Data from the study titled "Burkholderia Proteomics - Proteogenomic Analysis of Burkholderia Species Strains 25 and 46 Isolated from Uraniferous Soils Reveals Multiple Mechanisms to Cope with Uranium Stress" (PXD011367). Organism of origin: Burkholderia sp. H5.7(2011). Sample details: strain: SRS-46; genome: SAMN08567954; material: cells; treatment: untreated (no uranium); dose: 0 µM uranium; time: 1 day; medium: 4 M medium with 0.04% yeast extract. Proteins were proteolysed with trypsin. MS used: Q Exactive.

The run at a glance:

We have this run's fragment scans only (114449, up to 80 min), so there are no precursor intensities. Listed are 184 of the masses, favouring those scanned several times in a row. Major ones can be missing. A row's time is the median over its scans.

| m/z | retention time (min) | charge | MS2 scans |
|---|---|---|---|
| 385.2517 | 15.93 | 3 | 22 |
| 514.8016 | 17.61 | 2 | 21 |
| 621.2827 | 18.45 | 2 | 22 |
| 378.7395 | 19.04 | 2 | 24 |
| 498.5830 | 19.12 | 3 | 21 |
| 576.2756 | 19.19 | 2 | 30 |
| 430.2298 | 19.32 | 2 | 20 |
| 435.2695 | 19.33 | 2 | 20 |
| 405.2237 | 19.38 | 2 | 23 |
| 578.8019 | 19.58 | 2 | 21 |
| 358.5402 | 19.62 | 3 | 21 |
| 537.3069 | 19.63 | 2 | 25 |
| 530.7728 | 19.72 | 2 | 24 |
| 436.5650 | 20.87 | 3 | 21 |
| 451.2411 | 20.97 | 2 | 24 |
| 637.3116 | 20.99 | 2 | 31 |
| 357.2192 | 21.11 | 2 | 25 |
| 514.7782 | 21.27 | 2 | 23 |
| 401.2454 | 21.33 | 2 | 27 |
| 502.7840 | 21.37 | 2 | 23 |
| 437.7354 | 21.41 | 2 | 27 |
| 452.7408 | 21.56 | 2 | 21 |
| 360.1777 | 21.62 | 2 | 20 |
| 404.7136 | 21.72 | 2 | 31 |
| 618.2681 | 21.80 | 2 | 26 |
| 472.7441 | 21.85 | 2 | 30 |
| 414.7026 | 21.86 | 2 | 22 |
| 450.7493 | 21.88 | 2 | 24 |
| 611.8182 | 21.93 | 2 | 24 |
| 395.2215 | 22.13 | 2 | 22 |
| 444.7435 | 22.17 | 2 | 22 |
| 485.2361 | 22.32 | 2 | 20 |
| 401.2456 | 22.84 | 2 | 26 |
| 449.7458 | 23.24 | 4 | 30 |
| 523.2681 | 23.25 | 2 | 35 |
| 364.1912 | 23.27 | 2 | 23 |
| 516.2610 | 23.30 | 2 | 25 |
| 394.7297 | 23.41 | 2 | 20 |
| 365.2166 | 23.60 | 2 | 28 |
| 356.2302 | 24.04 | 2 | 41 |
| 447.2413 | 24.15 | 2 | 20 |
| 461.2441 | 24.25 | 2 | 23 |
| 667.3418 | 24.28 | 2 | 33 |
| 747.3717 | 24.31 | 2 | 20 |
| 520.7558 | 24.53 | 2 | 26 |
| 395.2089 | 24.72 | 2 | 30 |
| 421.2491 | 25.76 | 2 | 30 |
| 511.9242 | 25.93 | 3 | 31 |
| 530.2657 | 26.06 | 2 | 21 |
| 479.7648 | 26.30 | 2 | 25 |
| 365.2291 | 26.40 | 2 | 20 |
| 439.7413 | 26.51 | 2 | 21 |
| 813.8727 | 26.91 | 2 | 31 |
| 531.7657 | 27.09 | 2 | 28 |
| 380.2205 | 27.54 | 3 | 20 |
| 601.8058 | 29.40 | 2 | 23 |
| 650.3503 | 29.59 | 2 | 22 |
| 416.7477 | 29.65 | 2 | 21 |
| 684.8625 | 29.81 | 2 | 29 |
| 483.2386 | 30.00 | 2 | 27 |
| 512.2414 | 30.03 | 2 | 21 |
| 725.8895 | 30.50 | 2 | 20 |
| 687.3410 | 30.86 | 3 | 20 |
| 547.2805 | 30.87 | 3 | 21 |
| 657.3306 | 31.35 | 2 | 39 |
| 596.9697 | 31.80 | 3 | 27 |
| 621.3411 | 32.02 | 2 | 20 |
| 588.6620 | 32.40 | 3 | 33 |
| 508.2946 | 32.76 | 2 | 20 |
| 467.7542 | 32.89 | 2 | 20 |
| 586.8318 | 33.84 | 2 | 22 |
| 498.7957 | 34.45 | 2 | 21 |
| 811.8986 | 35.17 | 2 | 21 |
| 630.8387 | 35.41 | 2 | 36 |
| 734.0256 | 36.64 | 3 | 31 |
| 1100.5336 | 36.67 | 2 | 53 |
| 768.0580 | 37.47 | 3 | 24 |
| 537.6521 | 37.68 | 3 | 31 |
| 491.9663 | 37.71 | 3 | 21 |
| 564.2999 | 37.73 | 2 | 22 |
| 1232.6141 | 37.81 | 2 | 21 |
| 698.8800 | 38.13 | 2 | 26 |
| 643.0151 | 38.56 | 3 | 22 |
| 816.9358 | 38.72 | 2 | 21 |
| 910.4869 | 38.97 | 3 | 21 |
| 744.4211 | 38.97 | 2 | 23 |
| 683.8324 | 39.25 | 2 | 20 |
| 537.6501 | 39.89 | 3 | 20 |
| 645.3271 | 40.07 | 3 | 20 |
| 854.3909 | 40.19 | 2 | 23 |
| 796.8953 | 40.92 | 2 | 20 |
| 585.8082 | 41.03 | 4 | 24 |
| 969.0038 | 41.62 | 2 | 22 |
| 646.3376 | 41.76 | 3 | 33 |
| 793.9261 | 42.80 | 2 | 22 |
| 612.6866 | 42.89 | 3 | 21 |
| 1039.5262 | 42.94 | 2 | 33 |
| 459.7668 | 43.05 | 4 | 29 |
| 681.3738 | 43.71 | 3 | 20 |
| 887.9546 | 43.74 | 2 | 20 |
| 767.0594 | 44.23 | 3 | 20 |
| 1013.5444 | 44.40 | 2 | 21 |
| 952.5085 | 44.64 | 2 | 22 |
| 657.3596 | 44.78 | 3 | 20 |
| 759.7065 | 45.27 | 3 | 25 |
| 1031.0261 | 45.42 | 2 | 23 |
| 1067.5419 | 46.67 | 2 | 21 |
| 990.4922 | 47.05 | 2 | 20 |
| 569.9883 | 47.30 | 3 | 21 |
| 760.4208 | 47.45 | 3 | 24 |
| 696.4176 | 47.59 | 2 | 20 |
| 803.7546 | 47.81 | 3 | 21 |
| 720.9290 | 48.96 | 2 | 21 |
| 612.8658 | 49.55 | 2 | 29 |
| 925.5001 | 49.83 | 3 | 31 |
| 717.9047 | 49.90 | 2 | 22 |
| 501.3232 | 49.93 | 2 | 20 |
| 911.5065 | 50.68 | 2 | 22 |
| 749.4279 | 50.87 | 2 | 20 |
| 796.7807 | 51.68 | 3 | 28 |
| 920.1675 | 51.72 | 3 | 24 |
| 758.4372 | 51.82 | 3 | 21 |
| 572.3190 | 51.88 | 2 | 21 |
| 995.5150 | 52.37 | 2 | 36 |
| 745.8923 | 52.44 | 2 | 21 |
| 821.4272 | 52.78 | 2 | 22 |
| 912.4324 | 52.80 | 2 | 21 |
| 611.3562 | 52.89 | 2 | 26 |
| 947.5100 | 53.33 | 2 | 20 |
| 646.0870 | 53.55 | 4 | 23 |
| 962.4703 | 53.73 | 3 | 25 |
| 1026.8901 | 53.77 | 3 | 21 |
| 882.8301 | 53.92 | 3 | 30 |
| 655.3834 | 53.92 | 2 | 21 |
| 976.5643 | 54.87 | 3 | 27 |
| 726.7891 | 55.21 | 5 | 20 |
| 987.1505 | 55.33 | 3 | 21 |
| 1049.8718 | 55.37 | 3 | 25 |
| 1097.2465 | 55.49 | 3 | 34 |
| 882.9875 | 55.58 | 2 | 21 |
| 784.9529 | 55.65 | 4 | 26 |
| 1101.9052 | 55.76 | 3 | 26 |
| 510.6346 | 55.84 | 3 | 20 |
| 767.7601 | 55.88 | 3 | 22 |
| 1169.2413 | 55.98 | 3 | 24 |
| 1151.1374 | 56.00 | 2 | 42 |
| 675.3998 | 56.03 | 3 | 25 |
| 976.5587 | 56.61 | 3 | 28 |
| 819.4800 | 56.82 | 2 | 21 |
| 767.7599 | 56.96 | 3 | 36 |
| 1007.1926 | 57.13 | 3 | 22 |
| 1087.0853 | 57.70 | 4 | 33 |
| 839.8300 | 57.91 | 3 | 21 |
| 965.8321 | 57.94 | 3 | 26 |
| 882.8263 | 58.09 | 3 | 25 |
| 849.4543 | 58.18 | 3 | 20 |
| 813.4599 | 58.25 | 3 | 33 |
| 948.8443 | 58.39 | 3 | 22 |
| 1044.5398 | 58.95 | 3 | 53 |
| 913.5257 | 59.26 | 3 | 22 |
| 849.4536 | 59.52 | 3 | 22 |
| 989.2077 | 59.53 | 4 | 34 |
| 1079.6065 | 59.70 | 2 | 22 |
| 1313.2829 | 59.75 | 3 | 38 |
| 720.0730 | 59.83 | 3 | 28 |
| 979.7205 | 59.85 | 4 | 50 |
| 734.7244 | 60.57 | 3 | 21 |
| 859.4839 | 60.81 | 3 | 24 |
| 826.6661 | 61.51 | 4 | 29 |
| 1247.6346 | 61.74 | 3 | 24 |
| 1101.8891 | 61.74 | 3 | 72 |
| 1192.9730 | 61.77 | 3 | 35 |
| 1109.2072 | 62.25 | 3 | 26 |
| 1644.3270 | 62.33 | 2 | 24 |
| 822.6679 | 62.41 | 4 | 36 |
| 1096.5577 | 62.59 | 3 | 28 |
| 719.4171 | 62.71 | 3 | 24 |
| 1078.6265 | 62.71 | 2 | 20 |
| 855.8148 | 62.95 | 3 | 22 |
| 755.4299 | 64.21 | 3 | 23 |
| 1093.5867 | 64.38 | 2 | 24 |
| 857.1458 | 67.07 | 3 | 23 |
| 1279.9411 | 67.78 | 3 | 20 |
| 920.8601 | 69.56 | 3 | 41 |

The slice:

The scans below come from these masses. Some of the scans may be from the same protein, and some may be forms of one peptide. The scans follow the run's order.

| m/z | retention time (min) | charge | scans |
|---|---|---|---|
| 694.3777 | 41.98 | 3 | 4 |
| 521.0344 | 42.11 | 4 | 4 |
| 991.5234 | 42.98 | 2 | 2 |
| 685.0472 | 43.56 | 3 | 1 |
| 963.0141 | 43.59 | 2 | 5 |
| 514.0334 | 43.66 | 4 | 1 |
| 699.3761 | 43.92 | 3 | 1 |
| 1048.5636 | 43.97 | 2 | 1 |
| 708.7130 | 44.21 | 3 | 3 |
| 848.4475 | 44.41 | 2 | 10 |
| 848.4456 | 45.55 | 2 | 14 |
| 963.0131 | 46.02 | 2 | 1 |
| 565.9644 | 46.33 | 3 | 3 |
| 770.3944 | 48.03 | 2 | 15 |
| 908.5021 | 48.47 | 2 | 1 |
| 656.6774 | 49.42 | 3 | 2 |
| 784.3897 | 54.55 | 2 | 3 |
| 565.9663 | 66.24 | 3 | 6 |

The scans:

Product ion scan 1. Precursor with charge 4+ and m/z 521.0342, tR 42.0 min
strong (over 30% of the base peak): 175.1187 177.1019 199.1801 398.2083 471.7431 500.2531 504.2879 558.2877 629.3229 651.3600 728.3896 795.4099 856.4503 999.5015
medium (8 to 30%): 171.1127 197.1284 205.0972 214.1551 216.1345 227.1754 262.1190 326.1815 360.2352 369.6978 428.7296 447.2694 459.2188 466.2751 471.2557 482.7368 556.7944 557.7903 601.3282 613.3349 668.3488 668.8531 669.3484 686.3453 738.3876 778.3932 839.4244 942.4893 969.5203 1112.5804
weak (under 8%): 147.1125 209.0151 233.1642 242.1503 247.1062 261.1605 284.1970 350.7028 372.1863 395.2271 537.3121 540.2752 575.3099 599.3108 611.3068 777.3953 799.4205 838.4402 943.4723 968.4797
Assignment: AVSKGDAVQLIGFGSFGSGKR (confidence 99%)
Fragment ions: 171.1127 [b2], 175.1187 [y1], 177.1019 [int. GF-CO], 199.1801 [int. LI-CO], 205.0972 [int. GF], 214.1551 [int. QL-CO], 216.1345 [int. SK], 227.1754 [int. LI], 242.1503 [int. QL], 262.1190 [int. GFG], 284.1970 [int. LIG], 326.1815 [y6++], 360.2352 [y3], 369.6978 [y7++], 372.1863 [int. KGDA], 398.2083 [y8++], 428.7296 [b9++], 447.2694 [y4], 471.7431 [y9++], 500.2531 [y10++], 504.2879 [y5], 540.2752 [b6-H2O], 556.7944 [y11++], 558.2877 [b6], 601.3282 [a7], 613.3349 [y12++], 629.3229 [b7], 651.3600 [y6], 668.8531 [y13-NH3++], 728.3896 [b8], 738.3876 [y7], 777.3953 [y8-H2O], 795.4099 [y8], 838.4402 [b9-H2O], 839.4244 [b9-NH3], 856.4503 [b9], 999.5015 [y10], 1112.5804 [y11]

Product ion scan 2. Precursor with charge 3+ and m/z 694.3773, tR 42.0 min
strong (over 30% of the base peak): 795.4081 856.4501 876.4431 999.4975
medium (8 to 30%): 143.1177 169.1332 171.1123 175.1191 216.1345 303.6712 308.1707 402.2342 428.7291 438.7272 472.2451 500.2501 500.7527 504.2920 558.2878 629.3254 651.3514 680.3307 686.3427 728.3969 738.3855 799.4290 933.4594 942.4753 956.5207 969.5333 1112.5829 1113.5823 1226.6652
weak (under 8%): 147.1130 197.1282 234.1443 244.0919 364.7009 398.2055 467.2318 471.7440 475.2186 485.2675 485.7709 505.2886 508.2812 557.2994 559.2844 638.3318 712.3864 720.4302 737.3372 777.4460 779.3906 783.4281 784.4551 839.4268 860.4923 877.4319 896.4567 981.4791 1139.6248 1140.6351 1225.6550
The same neutral mass as scan 1, in a different charge state and at about the same time. Recurring here: scan 1's y6, y7, y8, y8++, y9++, y10, y10++ and y11.
Assignment: AVSKGDAVQLIGFGSFGSGKR (confidence 99%)
Fragment ions: 143.1177 [a2], 171.1123 [b2], 175.1191 [y1], 216.1345 [int. SK], 244.0919 [int. GDA], 364.7009 [b8++], 398.2055 [y8++], 428.7291 [b9++], 471.7440 [y9++], 485.2675 [b10++], 500.2501 [y10++], 500.7527 [y10++ isotope], 504.2920 [y5], 558.2878 [b6], 629.3254 [b7], 651.3514 [y6], 728.3969 [b8], 738.3855 [y7], 795.4081 [y8], 839.4268 [b9-NH3], 856.4501 [b9], 942.4753 [y9], 969.5333 [b10], 981.4791 [y10-H2O], 999.4975 [y10], 1112.5829 [y11], 1113.5823 [y11 isotope], 1139.6248 [b12], 1140.6351 [b12 isotope], 1225.6550 [y12], 1226.6652 [y12 isotope]

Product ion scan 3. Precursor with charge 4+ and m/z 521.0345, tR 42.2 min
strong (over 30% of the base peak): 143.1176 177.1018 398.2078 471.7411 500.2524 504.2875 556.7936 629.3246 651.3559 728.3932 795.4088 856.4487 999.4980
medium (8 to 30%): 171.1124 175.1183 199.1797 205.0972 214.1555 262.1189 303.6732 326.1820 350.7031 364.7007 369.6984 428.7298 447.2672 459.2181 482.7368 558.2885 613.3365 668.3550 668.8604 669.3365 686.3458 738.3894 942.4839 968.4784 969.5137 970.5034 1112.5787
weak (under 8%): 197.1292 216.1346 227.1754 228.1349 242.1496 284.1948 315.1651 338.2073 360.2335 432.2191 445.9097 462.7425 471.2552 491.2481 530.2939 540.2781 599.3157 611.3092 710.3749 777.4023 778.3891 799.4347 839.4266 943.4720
The same neutral mass as scan 2, at another charge and at about the same time. Recurring here: scan 2's y7, y8, y8++, y9, y9++, y10, y10++ and y11.
Assignment: AVSKGDAVQLIGFGSFGSGKR (confidence 99%)
Fragment ions: 143.1176 [a2], 171.1124 [b2], 175.1183 [y1], 177.1018 [int. GF-CO], 199.1797 [int. LI-CO], 205.0972 [int. GF], 214.1555 [int. QL-CO], 216.1346 [int. SK], 227.1754 [int. LI], 228.1349 [int. VQ], 242.1496 [int. QL], 262.1189 [int. GFG], 284.1948 [int. LIG], 315.1651 [b7++], 326.1820 [y6++], 360.2335 [y3], 364.7007 [b8++], 369.6984 [y7++], 398.2078 [y8++], 428.7298 [b9++], 447.2672 [y4], 462.7425 [y9-H2O++], 471.7411 [y9++], 491.2481 [y10-H2O++], 500.2524 [y10++], 504.2875 [y5], 530.2939 [a6], 540.2781 [b6-H2O], 556.7936 [y11++], 558.2885 [b6], 611.3092 [b7-H2O], 613.3365 [y12++], 629.3246 [b7], 651.3559 [y6], 668.3550 [y13-H2O++], 668.8604 [y13-NH3++], 710.3749 [b8-H2O], 728.3932 [b8], 738.3894 [y7], 777.4023 [y8-H2O], 778.3891 [y8-NH3], 795.4088 [y8], 839.4266 [b9-NH3], 856.4487 [b9], 942.4839 [y9], 999.4980 [y10], 1112.5787 [y11]

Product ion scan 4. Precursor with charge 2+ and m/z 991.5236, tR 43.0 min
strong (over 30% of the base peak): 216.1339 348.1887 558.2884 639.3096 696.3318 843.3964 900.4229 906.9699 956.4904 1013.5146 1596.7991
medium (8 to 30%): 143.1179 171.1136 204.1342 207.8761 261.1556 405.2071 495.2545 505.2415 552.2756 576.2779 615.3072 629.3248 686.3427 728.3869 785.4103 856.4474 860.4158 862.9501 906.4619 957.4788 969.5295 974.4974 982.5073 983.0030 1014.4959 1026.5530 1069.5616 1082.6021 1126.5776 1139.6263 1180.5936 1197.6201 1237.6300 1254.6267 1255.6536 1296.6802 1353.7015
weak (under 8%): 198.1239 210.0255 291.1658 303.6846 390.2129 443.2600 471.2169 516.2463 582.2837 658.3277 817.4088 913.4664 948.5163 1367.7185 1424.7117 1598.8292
Assignment: no confident match

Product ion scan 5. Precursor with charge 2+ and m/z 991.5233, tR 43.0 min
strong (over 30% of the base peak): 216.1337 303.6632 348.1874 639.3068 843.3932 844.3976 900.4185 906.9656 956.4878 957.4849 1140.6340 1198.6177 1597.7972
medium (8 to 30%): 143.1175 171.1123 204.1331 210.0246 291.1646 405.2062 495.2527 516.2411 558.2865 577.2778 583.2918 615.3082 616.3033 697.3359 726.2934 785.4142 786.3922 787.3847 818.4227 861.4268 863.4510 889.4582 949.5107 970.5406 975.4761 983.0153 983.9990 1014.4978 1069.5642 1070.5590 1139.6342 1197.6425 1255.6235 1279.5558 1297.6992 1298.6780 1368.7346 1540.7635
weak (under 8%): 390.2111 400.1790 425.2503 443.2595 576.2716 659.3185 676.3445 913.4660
Compared with scan 1, the neutral mass is about 99.08 Da lighter. The peaks in common include scan 1's b2. Moved by the same mass: scan 1's y4 to 348.1874, y7 to 639.3068.
Assignment: AVSKGD[+57.0215]AVQLIGFGSFGSGK (confidence 55%) / AVSK[+57.0215]GDAVQLIGFGSFGSGK (confidence 15%)
The doubt is over which residue is modified.
Fragment ions under the best match: 143.1175 [a2], 171.1123 [b2], 204.1331 [y2], 291.1646 [y3], 348.1874 [y4], 400.1790 [int. GD[+57.0215]AV], 425.2503 [b5-H2O], 443.2595 [b5], 495.2527 [y5], 615.3082 [b6], 639.3068 [y7], 785.4142 [b8], 843.3932 [y9], 913.4660 [b9], 956.4878 [y10], 957.4849 [y10 isotope], 983.0153 [prec-NH3++], 1069.5642 [y11], 1139.6342 [b11]

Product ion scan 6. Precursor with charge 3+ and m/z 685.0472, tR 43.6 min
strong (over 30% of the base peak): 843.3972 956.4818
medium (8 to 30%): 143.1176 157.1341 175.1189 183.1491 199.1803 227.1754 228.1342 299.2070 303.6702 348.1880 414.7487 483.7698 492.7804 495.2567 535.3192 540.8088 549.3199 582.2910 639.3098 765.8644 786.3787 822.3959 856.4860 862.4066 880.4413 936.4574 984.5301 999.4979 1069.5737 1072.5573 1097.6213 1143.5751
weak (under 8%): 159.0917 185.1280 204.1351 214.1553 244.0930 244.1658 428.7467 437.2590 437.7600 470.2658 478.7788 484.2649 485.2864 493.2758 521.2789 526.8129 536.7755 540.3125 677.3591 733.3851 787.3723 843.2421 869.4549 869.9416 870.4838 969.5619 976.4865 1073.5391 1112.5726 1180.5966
Assignment: KAVSKGDAVQLIGFGSFGSGK (confidence 99%)
Fragment ions: 199.1803 [int. LI-CO], 204.1351 [y2], 227.1754 [int. LI], 228.1342 [int. VQ], 244.0930 [int. GDA], 299.2070 [b3], 348.1880 [y4], 428.7467 [b9++], 483.7698 [b10-H2O++], 484.2649 [b10-NH3++], 492.7804 [b10++], 495.2567 [y5], 540.3125 [b11-H2O++], 540.8088 [b11-NH3++], 549.3199 [b11++], 582.2910 [y6], 639.3098 [y7], 786.3787 [y8], 843.3972 [y9], 856.4860 [b9], 869.4549 [y18-NH3++], 956.4818 [y10], 984.5301 [b10], 1069.5737 [y11], 1097.6213 [b11], 1180.5966 [y12-NH3]

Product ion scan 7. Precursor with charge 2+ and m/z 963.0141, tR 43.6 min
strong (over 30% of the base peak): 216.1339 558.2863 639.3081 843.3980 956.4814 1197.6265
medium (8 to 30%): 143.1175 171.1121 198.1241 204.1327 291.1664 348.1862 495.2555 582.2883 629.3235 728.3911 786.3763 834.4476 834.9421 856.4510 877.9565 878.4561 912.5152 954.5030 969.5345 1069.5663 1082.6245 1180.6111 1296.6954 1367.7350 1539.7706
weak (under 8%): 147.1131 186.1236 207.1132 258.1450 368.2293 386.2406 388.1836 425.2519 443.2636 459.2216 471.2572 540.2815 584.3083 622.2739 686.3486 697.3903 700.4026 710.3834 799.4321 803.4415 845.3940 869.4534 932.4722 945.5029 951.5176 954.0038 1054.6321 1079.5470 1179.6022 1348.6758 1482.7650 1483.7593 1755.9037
Against scan 6, the neutral mass is about 128.11 Da lighter. Shared peaks include that scan's y4, y5, y6, y7, y8, y9, y10 and y11. Moved by the same mass: that scan's b9 to 728.3911 (b8 here), b11 to 969.5345 (b10 here).
Assignment: AVSKGDAVQLIGFGSFGSGK (confidence 99%)
Fragment ions: 143.1175 [a2], 147.1131 [y1], 171.1121 [b2], 186.1236 [y2-H2O], 198.1241 [int. SK-H2O], 204.1327 [y2], 216.1339 [int. SK], 258.1450 [b3], 291.1664 [y3], 348.1862 [y4], 368.2293 [b4-H2O], 386.2406 [b4], 388.1836 [int. SKGD], 425.2519 [b5-H2O], 443.2636 [b5], 495.2555 [y5], 540.2815 [b6-H2O], 558.2863 [b6], 582.2883 [y6], 622.2739 [y7-NH3], 629.3235 [b7], 639.3081 [y7], 700.4026 [a8], 710.3834 [b8-H2O], 728.3911 [b8], 786.3763 [y8], 834.4476 [y17++], 834.9421 [y17++ isotope], 843.3980 [y9], 856.4510 [b9], 869.4534 [y18-NH3++], 877.9565 [y18++], 878.4561 [y18++ isotope], 951.5176 [b10-H2O], 954.0038 [prec-H2O++], 954.5030 [prec-NH3++], 956.4814 [y10], 969.5345 [b10], 1069.5663 [y11], 1082.6245 [b11], 1179.6022 [y12-H2O], 1180.6111 [y12-NH3], 1197.6265 [y12], 1296.6954 [y13], 1367.7350 [y14], 1482.7650 [y15], 1483.7593 [y15 isotope], 1539.7706 [y16]

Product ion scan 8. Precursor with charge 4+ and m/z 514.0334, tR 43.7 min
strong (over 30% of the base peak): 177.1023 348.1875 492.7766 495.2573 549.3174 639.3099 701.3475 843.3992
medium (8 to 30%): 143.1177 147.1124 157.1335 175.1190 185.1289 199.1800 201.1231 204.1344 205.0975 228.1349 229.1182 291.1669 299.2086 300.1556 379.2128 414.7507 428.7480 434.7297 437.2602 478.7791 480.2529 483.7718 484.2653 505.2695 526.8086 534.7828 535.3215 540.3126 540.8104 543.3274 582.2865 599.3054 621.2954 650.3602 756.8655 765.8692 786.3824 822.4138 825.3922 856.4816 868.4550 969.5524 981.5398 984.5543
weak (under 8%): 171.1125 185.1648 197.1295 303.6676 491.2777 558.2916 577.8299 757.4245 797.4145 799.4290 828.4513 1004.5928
The same neutral mass as scan 6, in a different charge state and at about the same time. Shared peaks include scan 6's b11++, y2, y4, y5, y6, y7, y8 and y9.
Assignment: KAVSKGDAVQLIGFGSFGSGK (confidence 99%)
Fragment ions: 143.1177 [int. AV-CO], 147.1124 [y1], 171.1125 [int. AV], 177.1023 [int. GF-CO], 204.1344 [y2], 205.0975 [int. GF], 228.1349 [int. VQ], 291.1669 [y3], 299.2086 [b3], 348.1875 [y4], 379.2128 [b8++], 428.7480 [b9++], 483.7718 [b10-H2O++], 484.2653 [b10-NH3++], 491.2777 [b15+++], 492.7766 [b10++], 495.2573 [y5], 540.3126 [b11-H2O++], 540.8104 [b11-NH3++], 549.3174 [b11++], 582.2865 [y6], 621.2954 [y7-H2O], 639.3099 [y7], 757.4245 [b8], 786.3824 [y8], 825.3922 [y9-H2O], 843.3992 [y9], 856.4816 [b9], 984.5543 [b10]

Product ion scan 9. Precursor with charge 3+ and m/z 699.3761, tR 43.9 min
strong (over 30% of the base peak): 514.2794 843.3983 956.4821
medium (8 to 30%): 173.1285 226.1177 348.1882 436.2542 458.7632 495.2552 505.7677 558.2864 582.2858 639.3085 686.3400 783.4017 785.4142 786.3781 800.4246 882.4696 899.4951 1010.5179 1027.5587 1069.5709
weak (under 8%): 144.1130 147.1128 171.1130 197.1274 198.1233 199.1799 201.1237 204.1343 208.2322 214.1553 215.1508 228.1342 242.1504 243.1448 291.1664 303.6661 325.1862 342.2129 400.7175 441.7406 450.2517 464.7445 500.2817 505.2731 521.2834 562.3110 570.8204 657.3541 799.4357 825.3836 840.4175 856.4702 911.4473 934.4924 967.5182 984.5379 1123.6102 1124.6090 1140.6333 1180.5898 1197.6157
Relative to scan 6, this peptide measures about 42.99 Da heavier. Shared peaks include scan 6's y4, y5, y6, y7, y8, y9, y10 and y11. Moved by the same mass, divided by the ion's charge: scan 6's b9++ to 450.2517, b10++ to 514.2794, b11 to 1140.6333, b11++ to 570.8204.
Assignment: [+43.0058]-KAVSKGDAVQLIGFGSFGSGK (confidence 85%)
Fragment ions: 144.1130 [a1], 147.1128 [y1], 171.1130 [int. AV], 204.1343 [y2], 214.1553 [int. QL-CO], 215.1508 [a2], 226.1177 [b2-NH3], 228.1342 [int. VQ], 242.1504 [int. QL], 243.1448 [b2], 291.1664 [y3], 325.1862 [b3-NH3], 342.2129 [b3], 348.1882 [y4], 400.7175 [b8++], 441.7406 [b9-NH3++], 450.2517 [b9++], 495.2552 [y5], 505.2731 [b10-H2O++], 505.7677 [b10-NH3++], 514.2794 [b10++], 562.3110 [b11-NH3++], 570.8204 [b11++], 582.2858 [y6], 639.3085 [y7], 783.4017 [b8-NH3], 786.3781 [y8], 800.4246 [b8], 825.3836 [y9-H2O], 843.3983 [y9], 882.4696 [b9-NH3], 899.4951 [b9], 956.4821 [y10], 1010.5179 [b10-NH3], 1027.5587 [b10], 1069.5709 [y11], 1123.6102 [b11-NH3], 1124.6090 [b11-NH3 isotope], 1140.6333 [b11], 1180.5898 [y12-NH3], 1197.6157 [y12]

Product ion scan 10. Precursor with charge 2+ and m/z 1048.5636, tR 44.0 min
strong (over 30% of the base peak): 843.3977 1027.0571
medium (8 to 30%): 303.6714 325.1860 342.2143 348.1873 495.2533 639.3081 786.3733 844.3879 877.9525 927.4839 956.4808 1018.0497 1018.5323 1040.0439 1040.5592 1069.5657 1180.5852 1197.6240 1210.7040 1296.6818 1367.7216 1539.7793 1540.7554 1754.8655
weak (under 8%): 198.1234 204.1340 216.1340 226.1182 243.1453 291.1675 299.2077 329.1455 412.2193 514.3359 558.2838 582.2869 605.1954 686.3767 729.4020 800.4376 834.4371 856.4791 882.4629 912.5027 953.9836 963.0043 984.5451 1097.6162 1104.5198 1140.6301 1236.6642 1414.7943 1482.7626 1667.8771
The same neutral mass as scan 9, at another charge and at about the same time. Recurring here: scan 9's y5, y6, y7, y8, y9, y10, y11 and y12.
Assignment: [+43.0058]-KAVSKGDAVQLIGFGSFGSGK (confidence 85%)
Fragment ions: 198.1234 [int. SK-H2O], 204.1340 [y2], 216.1340 [int. SK], 226.1182 [b2-NH3], 243.1453 [b2], 291.1675 [y3], 325.1860 [b3-NH3], 342.2143 [b3], 348.1873 [y4], 412.2193 [b4-NH3], 495.2533 [y5], 582.2869 [y6], 639.3081 [y7], 729.4020 [b7], 786.3733 [y8], 800.4376 [b8], 834.4371 [y17++], 843.3977 [y9], 877.9525 [y18++], 882.4629 [b9-NH3], 927.4839 [y19++], 956.4808 [y10], 963.0043 [y20++], 1040.0439 [prec-NH3++], 1069.5657 [y11], 1140.6301 [b11], 1180.5852 [y12-NH3], 1197.6240 [y12], 1296.6818 [y13], 1367.7216 [y14], 1482.7626 [y15], 1539.7793 [y16], 1667.8771 [y17]

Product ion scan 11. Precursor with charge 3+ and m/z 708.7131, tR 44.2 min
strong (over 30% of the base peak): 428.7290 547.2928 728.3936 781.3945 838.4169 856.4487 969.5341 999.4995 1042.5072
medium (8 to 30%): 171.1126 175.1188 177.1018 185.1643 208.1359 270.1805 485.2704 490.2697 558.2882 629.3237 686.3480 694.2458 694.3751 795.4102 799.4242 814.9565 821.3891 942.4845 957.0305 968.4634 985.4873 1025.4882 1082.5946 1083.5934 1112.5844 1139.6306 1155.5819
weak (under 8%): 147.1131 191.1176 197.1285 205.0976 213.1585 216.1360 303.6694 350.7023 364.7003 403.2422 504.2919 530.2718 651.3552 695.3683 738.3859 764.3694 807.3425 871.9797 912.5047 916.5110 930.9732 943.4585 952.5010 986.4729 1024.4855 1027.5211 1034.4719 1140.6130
Against scan 2, this peptide measures about 43.01 Da heavier. Recurring here: scan 2's b8, b8++, b9, b9++, b10, b10++, b12 and y1. Moved by the same mass: scan 2's y5 to 547.2928, y7 to 781.3945, y8 to 838.4169, y9 to 985.4873, y10 to 1042.5072.
Assignment: AVSKGDAVQLIGFGSFGSGK[+43.0058]R (confidence 90%)
Fragment ions: 171.1126 [b2], 175.1188 [y1], 177.1018 [int. GF-CO], 205.0976 [int. GF], 216.1360 [int. SK], 364.7003 [b8++], 403.2422 [y3], 428.7290 [b9++], 485.2704 [b10++], 490.2697 [y4], 530.2718 [y5-NH3], 547.2928 [y5], 558.2882 [b6], 629.3237 [b7], 728.3936 [b8], 764.3694 [y7-NH3], 781.3945 [y7], 821.3891 [y8-NH3], 838.4169 [y8], 856.4487 [b9], 952.5010 [b10-NH3], 968.4634 [y9-NH3], 969.5341 [b10], 985.4873 [y9], 1024.4855 [y10-H2O], 1025.4882 [y10-NH3], 1042.5072 [y10], 1139.6306 [b12], 1155.5819 [y11]

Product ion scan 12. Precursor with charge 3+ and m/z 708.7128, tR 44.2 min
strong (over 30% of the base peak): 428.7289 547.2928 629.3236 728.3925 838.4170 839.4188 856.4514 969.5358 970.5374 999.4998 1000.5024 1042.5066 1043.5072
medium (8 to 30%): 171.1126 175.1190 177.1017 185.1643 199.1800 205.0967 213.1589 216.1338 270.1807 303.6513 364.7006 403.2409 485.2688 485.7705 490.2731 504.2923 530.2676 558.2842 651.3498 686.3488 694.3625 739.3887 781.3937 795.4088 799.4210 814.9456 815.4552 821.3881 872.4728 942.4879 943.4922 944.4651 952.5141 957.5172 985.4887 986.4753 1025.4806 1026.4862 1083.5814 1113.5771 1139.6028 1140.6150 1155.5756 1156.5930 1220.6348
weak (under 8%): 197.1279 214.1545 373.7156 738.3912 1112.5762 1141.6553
Same precursor as scan 11 and at about the same time. Recurring here: that scan's y1, y3, y4, y5, y7, y8, y9 and y10.
Assignment: AVSKGDAVQLIGFGSFGSGK[+43.0058]R (confidence 90%)
Fragment ions: 171.1126 [b2], 175.1190 [y1], 177.1017 [int. GF-CO], 205.0967 [int. GF], 216.1338 [int. SK], 364.7006 [b8++], 403.2409 [y3], 428.7289 [b9++], 485.2688 [b10++], 490.2731 [y4], 530.2676 [y5-NH3], 547.2928 [y5], 558.2842 [b6], 629.3236 [b7], 694.3625 [y6], 728.3925 [b8], 781.3937 [y7], 821.3881 [y8-NH3], 838.4170 [y8], 839.4188 [b9-NH3], 856.4514 [b9], 952.5141 [b10-NH3], 969.5358 [b10], 985.4887 [y9], 1025.4806 [y10-NH3], 1026.4862 [y10-NH3 isotope], 1042.5066 [y10]

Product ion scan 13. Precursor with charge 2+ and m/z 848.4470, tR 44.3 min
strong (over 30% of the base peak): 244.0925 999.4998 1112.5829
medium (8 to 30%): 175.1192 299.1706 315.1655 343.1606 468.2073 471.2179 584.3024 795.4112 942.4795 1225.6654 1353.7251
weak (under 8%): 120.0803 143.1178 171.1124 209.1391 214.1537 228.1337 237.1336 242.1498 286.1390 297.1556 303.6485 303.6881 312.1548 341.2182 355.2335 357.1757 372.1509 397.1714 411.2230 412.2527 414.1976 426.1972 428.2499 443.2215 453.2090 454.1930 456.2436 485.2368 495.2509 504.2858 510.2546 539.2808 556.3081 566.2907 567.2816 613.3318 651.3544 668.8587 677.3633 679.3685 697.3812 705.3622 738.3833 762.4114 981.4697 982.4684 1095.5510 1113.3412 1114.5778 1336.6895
Against scan 1, this peptide measures about 385.23 Da lighter. The peaks in common include scan 1's y1, y5, y6, y7, y8, y10, y11 and y12++. Shifted by that mass: scan 1's b7 to 244.0925 (b3 here), b8 to 343.1606 (b4 here), b9 to 471.2179 (b5 here).
Assignment: GDAVQLIGFGSFGSGKR (confidence 99%)
Fragment ions: 120.0803 [immonium F], 143.1178 [int. AV-CO], 171.1124 [int. AV], 175.1192 [y1], 214.1537 [int. QL-CO], 228.1337 [int. VQ], 242.1498 [int. QL], 244.0925 [b3], 286.1390 [int. DAV], 299.1706 [int. AVQ], 315.1655 [a4], 341.2182 [int. VQL], 343.1606 [b4], 355.2335 [int. QLI], 412.2527 [int. AVQL], 414.1976 [int. DAVQ], 443.2215 [a5], 453.2090 [b5-H2O], 454.1930 [b5-NH3], 471.2179 [b5], 504.2858 [y5], 556.3081 [a6], 566.2907 [b6-H2O], 567.2816 [b6-NH3], 584.3024 [b6], 613.3318 [y12++], 651.3544 [y6], 668.8587 [y13-NH3++], 677.3633 [y13++], 679.3685 [b7-H2O], 697.3812 [b7], 738.3833 [y7], 762.4114 [y15++], 795.4112 [y8], 942.4795 [y9], 982.4684 [y10-NH3], 999.4998 [y10], 1095.5510 [y11-NH3], 1112.5829 [y11], 1225.6654 [y12], 1336.6895 [y13-NH3], 1353.7251 [y13]

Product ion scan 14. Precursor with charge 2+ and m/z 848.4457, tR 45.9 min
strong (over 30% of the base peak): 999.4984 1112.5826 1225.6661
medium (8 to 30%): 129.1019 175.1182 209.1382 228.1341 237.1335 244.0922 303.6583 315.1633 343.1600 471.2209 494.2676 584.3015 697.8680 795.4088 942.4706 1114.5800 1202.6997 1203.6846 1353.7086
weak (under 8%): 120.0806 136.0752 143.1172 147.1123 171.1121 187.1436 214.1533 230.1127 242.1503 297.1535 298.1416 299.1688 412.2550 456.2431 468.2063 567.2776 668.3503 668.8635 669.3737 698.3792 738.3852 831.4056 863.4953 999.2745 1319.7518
Same precursor as scan 13, but 2 min later. Shared peaks include scan 13's b6, y1, y7, y8, y9, y10, y11 and y12.
Assignment: GDAVQLIGFGSFGSGKR (confidence 99%)
Fragment ions: 120.0806 [immonium F], 143.1172 [int. AV-CO], 171.1121 [int. AV], 175.1182 [y1], 214.1533 [int. QL-CO], 228.1341 [int. VQ], 242.1503 [int. QL], 244.0922 [b3], 299.1688 [int. AVQ], 315.1633 [a4], 343.1600 [b4], 412.2550 [int. AVQL], 471.2209 [b5], 567.2776 [b6-NH3], 584.3015 [b6], 738.3852 [y7], 795.4088 [y8], 942.4706 [y9], 999.4984 [y10], 1112.5826 [y11], 1225.6661 [y12]

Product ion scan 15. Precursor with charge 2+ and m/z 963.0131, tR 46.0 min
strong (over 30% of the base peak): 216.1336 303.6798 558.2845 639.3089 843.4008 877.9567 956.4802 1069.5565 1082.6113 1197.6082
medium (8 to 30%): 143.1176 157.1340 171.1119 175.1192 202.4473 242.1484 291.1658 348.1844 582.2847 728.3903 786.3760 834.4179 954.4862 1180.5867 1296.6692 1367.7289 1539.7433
The same precursor as scan 7, but 2 min later. Shared peaks include scan 7's y9, y10, y11, y12, y13, y14, y16 and y18++.
Assignment: AVSKGDAVQLIGFGSFGSGK (confidence 99%)
Fragment ions: 143.1176 [a2], 171.1119 [b2], 216.1336 [int. SK], 242.1484 [int. QL], 291.1658 [y3], 348.1844 [y4], 558.2845 [b6], 582.2847 [y6], 639.3089 [y7], 728.3903 [b8], 786.3760 [y8], 843.4008 [y9], 877.9567 [y18++], 954.4862 [prec-NH3++], 956.4802 [y10], 1069.5565 [y11], 1082.6113 [b11], 1180.5867 [y12-NH3], 1197.6082 [y12], 1296.6692 [y13], 1367.7289 [y14], 1539.7433 [y16]

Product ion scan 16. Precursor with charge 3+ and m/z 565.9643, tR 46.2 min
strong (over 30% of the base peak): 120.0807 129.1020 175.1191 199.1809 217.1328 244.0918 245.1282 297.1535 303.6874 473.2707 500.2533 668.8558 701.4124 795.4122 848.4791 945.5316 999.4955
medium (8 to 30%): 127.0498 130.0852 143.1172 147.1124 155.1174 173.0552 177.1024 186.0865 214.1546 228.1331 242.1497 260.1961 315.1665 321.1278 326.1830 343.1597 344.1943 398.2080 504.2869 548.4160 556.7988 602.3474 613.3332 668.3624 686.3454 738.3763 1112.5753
The same neutral mass as scan 14, at another charge and at about the same time. The peaks in common include that scan's b3, b4, y1, y7, y8, y10 and y11.
Assignment: GDAVQLIGFGSFGSGKR (confidence 99%)
Fragment ions: 120.0807 [immonium F], 173.0552 [b2], 175.1191 [y1], 214.1546 [int. QL-CO], 228.1331 [int. VQ], 242.1497 [int. QL], 244.0918 [b3], 315.1665 [a4], 326.1830 [y6++], 343.1597 [b4], 398.2080 [y8++], 500.2533 [y10++], 504.2869 [y5], 556.7988 [y11++], 613.3332 [y12++], 668.3624 [y13-H2O++], 668.8558 [y13-NH3++], 738.3763 [y7], 795.4122 [y8], 999.4955 [y10], 1112.5753 [y11]

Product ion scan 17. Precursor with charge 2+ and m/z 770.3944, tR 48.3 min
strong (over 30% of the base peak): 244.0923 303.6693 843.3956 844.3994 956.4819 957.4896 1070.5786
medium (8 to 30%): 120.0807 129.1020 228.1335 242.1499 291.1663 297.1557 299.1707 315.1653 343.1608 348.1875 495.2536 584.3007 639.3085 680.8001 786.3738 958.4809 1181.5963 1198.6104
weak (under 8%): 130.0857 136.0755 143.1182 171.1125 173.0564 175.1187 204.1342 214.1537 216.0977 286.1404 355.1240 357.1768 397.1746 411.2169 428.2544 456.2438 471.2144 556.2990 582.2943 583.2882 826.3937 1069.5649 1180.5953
Against scan 16, this peptide measures about 156.10 Da lighter. Shared peaks include scan 16's b2, b3 and b4. Shifted by that mass: scan 16's y5 to 348.1875 (y4 here), y8 to 639.3085 (y7 here), y10 to 843.3956 (y9 here), y11 to 956.4819 (y10 here).
Assignment: GDAVQLIGFGSFGSGK (confidence 99%)
Fragment ions: 120.0807 [immonium F], 129.1020 [y1-H2O], 130.0857 [y1-NH3], 143.1182 [int. AV-CO], 171.1125 [int. AV], 173.0564 [b2], 204.1342 [y2], 214.1537 [int. QL-CO], 216.0977 [a3], 228.1335 [int. VQ], 242.1499 [int. QL], 244.0923 [b3], 286.1404 [int. DAV], 291.1663 [y3], 299.1707 [int. AVQ], 315.1653 [a4], 343.1608 [b4], 348.1875 [y4], 471.2144 [b5], 495.2536 [y5], 582.2943 [y6], 584.3007 [b6], 639.3085 [y7], 786.3738 [y8], 843.3956 [y9], 956.4819 [y10], 1069.5649 [y11], 1180.5953 [y12-NH3]

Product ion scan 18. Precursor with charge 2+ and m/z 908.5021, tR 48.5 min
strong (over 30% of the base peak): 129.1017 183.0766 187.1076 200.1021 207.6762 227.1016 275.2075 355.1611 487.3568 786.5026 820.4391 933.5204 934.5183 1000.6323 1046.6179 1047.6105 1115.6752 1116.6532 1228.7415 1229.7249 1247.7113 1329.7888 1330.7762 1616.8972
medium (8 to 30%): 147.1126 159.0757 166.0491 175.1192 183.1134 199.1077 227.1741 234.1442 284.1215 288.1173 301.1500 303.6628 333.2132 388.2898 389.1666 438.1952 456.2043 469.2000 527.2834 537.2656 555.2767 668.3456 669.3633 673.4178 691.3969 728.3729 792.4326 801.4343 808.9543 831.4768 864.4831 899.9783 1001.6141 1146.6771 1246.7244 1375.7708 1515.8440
Assignment: AQTGETLDTLLE[+57.0215]VIKK (confidence 90%)
Fragment ions: 129.1017 [y1-H2O], 147.1126 [y1], 183.0766 [b2-NH3], 200.1021 [b2], 275.2075 [y2], 284.1215 [b3-NH3], 288.1173 [int. TGE], 301.1500 [b3], 388.2898 [y3], 389.1666 [int. TGET], 469.2000 [b5-H2O], 487.3568 [y4], 673.4178 [y5], 786.5026 [y6], 808.9543 [y14++], 899.9783 [prec-NH3++], 1000.6323 [y8], 1228.7415 [y10], 1329.7888 [y11], 1515.8440 [y13], 1616.8972 [y14]

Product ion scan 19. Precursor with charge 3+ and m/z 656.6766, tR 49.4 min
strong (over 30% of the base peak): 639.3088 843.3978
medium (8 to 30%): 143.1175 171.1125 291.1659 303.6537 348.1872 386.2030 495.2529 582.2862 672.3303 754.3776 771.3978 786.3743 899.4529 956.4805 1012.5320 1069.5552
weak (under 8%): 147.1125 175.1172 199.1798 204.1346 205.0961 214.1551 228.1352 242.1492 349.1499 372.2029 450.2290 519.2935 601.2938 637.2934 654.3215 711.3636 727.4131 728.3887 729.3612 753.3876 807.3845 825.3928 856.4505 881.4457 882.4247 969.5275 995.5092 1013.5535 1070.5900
Relative to scan 7, this peptide measures about 42.99 Da heavier. The peaks in common include that scan's y3, y4, y5, y6, y7, y8, y9 and y10. Shifted by that mass: scan 7's b6 to 601.2938, b7 to 672.3303, b8 to 771.3978, b9 to 899.4529, b10 to 1012.5320.
Assignment: AVSK[+43.0058]GDAVQLIGFGSFGSGK (confidence 70%) / [+43.0058]-AVSKGDAVQLIGFGSFGSGK (confidence 10%)
The doubt is over which residue is modified.
Fragment ions under the best match: 143.1175 [a2], 147.1125 [y1], 171.1125 [b2], 204.1346 [y2], 205.0961 [int. GF], 214.1551 [int. QL-CO], 228.1352 [int. VQ], 242.1492 [int. QL], 291.1659 [y3], 348.1872 [y4], 349.1499 [int. GFGS], 386.2030 [b8++], 450.2290 [b9++], 495.2529 [y5], 582.2862 [y6], 601.2938 [b6], 639.3088 [y7], 654.3215 [b7-H2O], 672.3303 [b7], 728.3887 [b15-H2O++], 753.3876 [b8-H2O], 754.3776 [b8-NH3], 771.3978 [b8], 786.3743 [y8], 825.3928 [y9-H2O], 843.3978 [y9], 881.4457 [b9-H2O], 882.4247 [b9-NH3], 899.4529 [b9], 956.4805 [y10], 995.5092 [b10-NH3], 1012.5320 [b10]

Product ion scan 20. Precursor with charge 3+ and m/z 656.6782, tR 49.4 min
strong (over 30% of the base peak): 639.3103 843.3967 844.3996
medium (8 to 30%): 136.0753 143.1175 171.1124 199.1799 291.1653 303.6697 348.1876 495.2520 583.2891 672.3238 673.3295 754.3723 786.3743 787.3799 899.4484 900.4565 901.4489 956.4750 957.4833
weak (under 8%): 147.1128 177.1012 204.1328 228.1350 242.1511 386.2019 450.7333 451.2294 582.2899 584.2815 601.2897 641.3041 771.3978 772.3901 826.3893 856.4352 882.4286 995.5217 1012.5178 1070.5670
Compared with scan 7, the neutral mass is about 43.00 Da heavier. Shared peaks include that scan's y3, y4, y5, y6, y7, y8, y9 and y10. Moved by the same mass: scan 7's b6 to 601.2897, b7 to 672.3238, b8 to 771.3978, b9 to 899.4484.
Assignment: AVSK[+43.0058]GDAVQLIGFGSFGSGK (confidence 80%) / [+43.0058]-AVSKGDAVQLIGFGSFGSGK (confidence 5%)
The doubt is over which residue is modified.
Fragment ions under the best match: 143.1175 [a2], 147.1128 [y1], 171.1124 [b2], 204.1328 [y2], 228.1350 [int. VQ], 242.1511 [int. QL], 291.1653 [y3], 348.1876 [y4], 386.2019 [b8++], 495.2520 [y5], 582.2899 [y6], 583.2891 [b6-H2O], 601.2897 [b6], 639.3103 [y7], 672.3238 [b7], 754.3723 [b8-NH3], 771.3978 [b8], 786.3743 [y8], 843.3967 [y9], 882.4286 [b9-NH3], 899.4484 [b9], 956.4750 [y10], 995.5217 [b10-NH3]

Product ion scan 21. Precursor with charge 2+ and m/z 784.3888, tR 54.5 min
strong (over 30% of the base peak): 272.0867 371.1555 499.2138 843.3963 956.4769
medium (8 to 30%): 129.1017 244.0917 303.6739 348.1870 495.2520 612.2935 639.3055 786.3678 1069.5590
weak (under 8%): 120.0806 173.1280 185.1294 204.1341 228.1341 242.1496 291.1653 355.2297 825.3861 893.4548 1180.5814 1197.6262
Against scan 17, the neutral mass is about 27.99 Da heavier. The peaks in common include scan 17's y3, y4, y5, y7, y8, y9, y10 and y11. Moved by the same mass: scan 17's b3 to 272.0867, b4 to 371.1555, b5 to 499.2138, b6 to 612.2935.
Assignment: [+27.9949]-GDAVQLIGFGSFGSGK (confidence 90%)
Fragment ions: 120.0806 [immonium F], 129.1017 [y1-H2O], 204.1341 [y2], 228.1341 [int. VQ], 242.1496 [int. QL], 244.0917 [a3], 272.0867 [b3], 291.1653 [y3], 348.1870 [y4], 355.2297 [int. QLI], 371.1555 [b4], 495.2520 [y5], 499.2138 [b5], 612.2935 [b6], 639.3055 [y7], 786.3678 [y8], 825.3861 [y9-H2O], 843.3963 [y9], 956.4769 [y10], 1069.5590 [y11], 1180.5814 [y12-NH3], 1197.6262 [y12]

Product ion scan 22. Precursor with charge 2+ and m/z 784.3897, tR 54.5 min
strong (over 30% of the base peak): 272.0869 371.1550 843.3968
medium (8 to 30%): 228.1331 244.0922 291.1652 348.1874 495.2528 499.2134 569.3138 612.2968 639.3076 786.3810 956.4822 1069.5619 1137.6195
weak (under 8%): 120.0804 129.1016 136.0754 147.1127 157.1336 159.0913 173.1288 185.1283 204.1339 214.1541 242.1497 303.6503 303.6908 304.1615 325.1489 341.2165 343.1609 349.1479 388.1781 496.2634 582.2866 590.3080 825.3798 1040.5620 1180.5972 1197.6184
Same precursor as scan 21 and at about the same time. Shared peaks include scan 21's y4, y5, y7, y8, y9, y10, y11 and y12.
Assignment: [+27.9949]-GDAVQLIGFGSFGSGK (confidence 90%)
Fragment ions: 120.0804 [immonium F], 129.1016 [y1-H2O], 147.1127 [y1], 204.1339 [y2], 214.1541 [int. QL-CO], 228.1331 [int. VQ], 242.1497 [int. QL], 244.0922 [a3], 272.0869 [b3], 291.1652 [y3], 341.2165 [int. VQL], 343.1609 [a4], 348.1874 [y4], 349.1479 [int. GFGS], 371.1550 [b4], 495.2528 [y5], 499.2134 [b5], 582.2866 [y6], 590.3080 [y12-H2O++], 612.2968 [b6], 639.3076 [y7], 786.3810 [y8], 825.3798 [y9-H2O], 843.3968 [y9], 956.4822 [y10], 1069.5619 [y11], 1180.5972 [y12-NH3], 1197.6184 [y12]

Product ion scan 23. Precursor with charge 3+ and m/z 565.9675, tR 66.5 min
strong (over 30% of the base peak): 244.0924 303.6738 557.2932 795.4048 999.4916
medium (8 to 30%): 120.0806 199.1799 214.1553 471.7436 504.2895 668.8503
The same neutral mass as scan 13, at another charge, but 22 min later. Shared peaks include that scan's b3, y5, y8 and y10.
Assignment: GDAVQLIGFGSFGSGKR (confidence 90%)
Fragment ions: 120.0806 [immonium F], 244.0924 [b3], 471.7436 [y9++], 504.2895 [y5], 668.8503 [y13-NH3++], 795.4048 [y8], 999.4916 [y10]

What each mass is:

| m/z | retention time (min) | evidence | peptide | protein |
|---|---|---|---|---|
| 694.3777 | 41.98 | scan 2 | AVSKGDAVQLIGFGSFGSGKR | hupB |
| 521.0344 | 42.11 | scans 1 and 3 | AVSKGDAVQLIGFGSFGSGKR | hupB |
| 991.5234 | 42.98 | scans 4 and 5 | AVSKGD[+57.0215]AVQLIGFGSFGSGK (uncertain) | hupB, if the peptide is right |
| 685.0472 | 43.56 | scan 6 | KAVSKGDAVQLIGFGSFGSGK | hupB |
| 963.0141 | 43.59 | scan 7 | AVSKGDAVQLIGFGSFGSGK | hupB |
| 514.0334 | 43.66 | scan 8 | KAVSKGDAVQLIGFGSFGSGK | hupB |
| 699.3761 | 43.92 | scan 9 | [+43.0058]-KAVSKGDAVQLIGFGSFGSGK | hupB |
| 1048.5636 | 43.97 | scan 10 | [+43.0058]-KAVSKGDAVQLIGFGSFGSGK | hupB |
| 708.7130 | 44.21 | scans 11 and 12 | AVSKGDAVQLIGFGSFGSGK[+43.0058]R | hupB |
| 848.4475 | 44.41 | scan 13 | GDAVQLIGFGSFGSGKR | hupB |
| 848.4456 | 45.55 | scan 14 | GDAVQLIGFGSFGSGKR | hupB |
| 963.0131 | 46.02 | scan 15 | AVSKGDAVQLIGFGSFGSGK | hupB |
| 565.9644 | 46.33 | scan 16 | GDAVQLIGFGSFGSGKR | hupB |
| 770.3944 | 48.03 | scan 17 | GDAVQLIGFGSFGSGK | hupB |
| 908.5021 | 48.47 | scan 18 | AQTGETLDTLLE[+57.0215]VIKK | hupB |
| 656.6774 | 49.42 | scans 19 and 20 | AVSK[+43.0058]GDAVQLIGFGSFGSGK (site uncertain) | hupB |
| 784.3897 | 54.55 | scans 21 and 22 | [+27.9949]-GDAVQLIGFGSFGSGK | hupB |
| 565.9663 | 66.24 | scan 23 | GDAVQLIGFGSFGSGKR | hupB |

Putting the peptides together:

- Scans 1, 2, 3, 6, 7, 8, 9, 10, 11, 12, 13, 14, 15, 16, 17, 18, 20, 21, 22 and 23: 6 peptides of Bacterial DNA-binding family protein (hupB, A0A081V8L5, Burkholderia cepacia). These scans cover residues 19-55 of its 92 residues. Scans 5 and 19 may belong here too.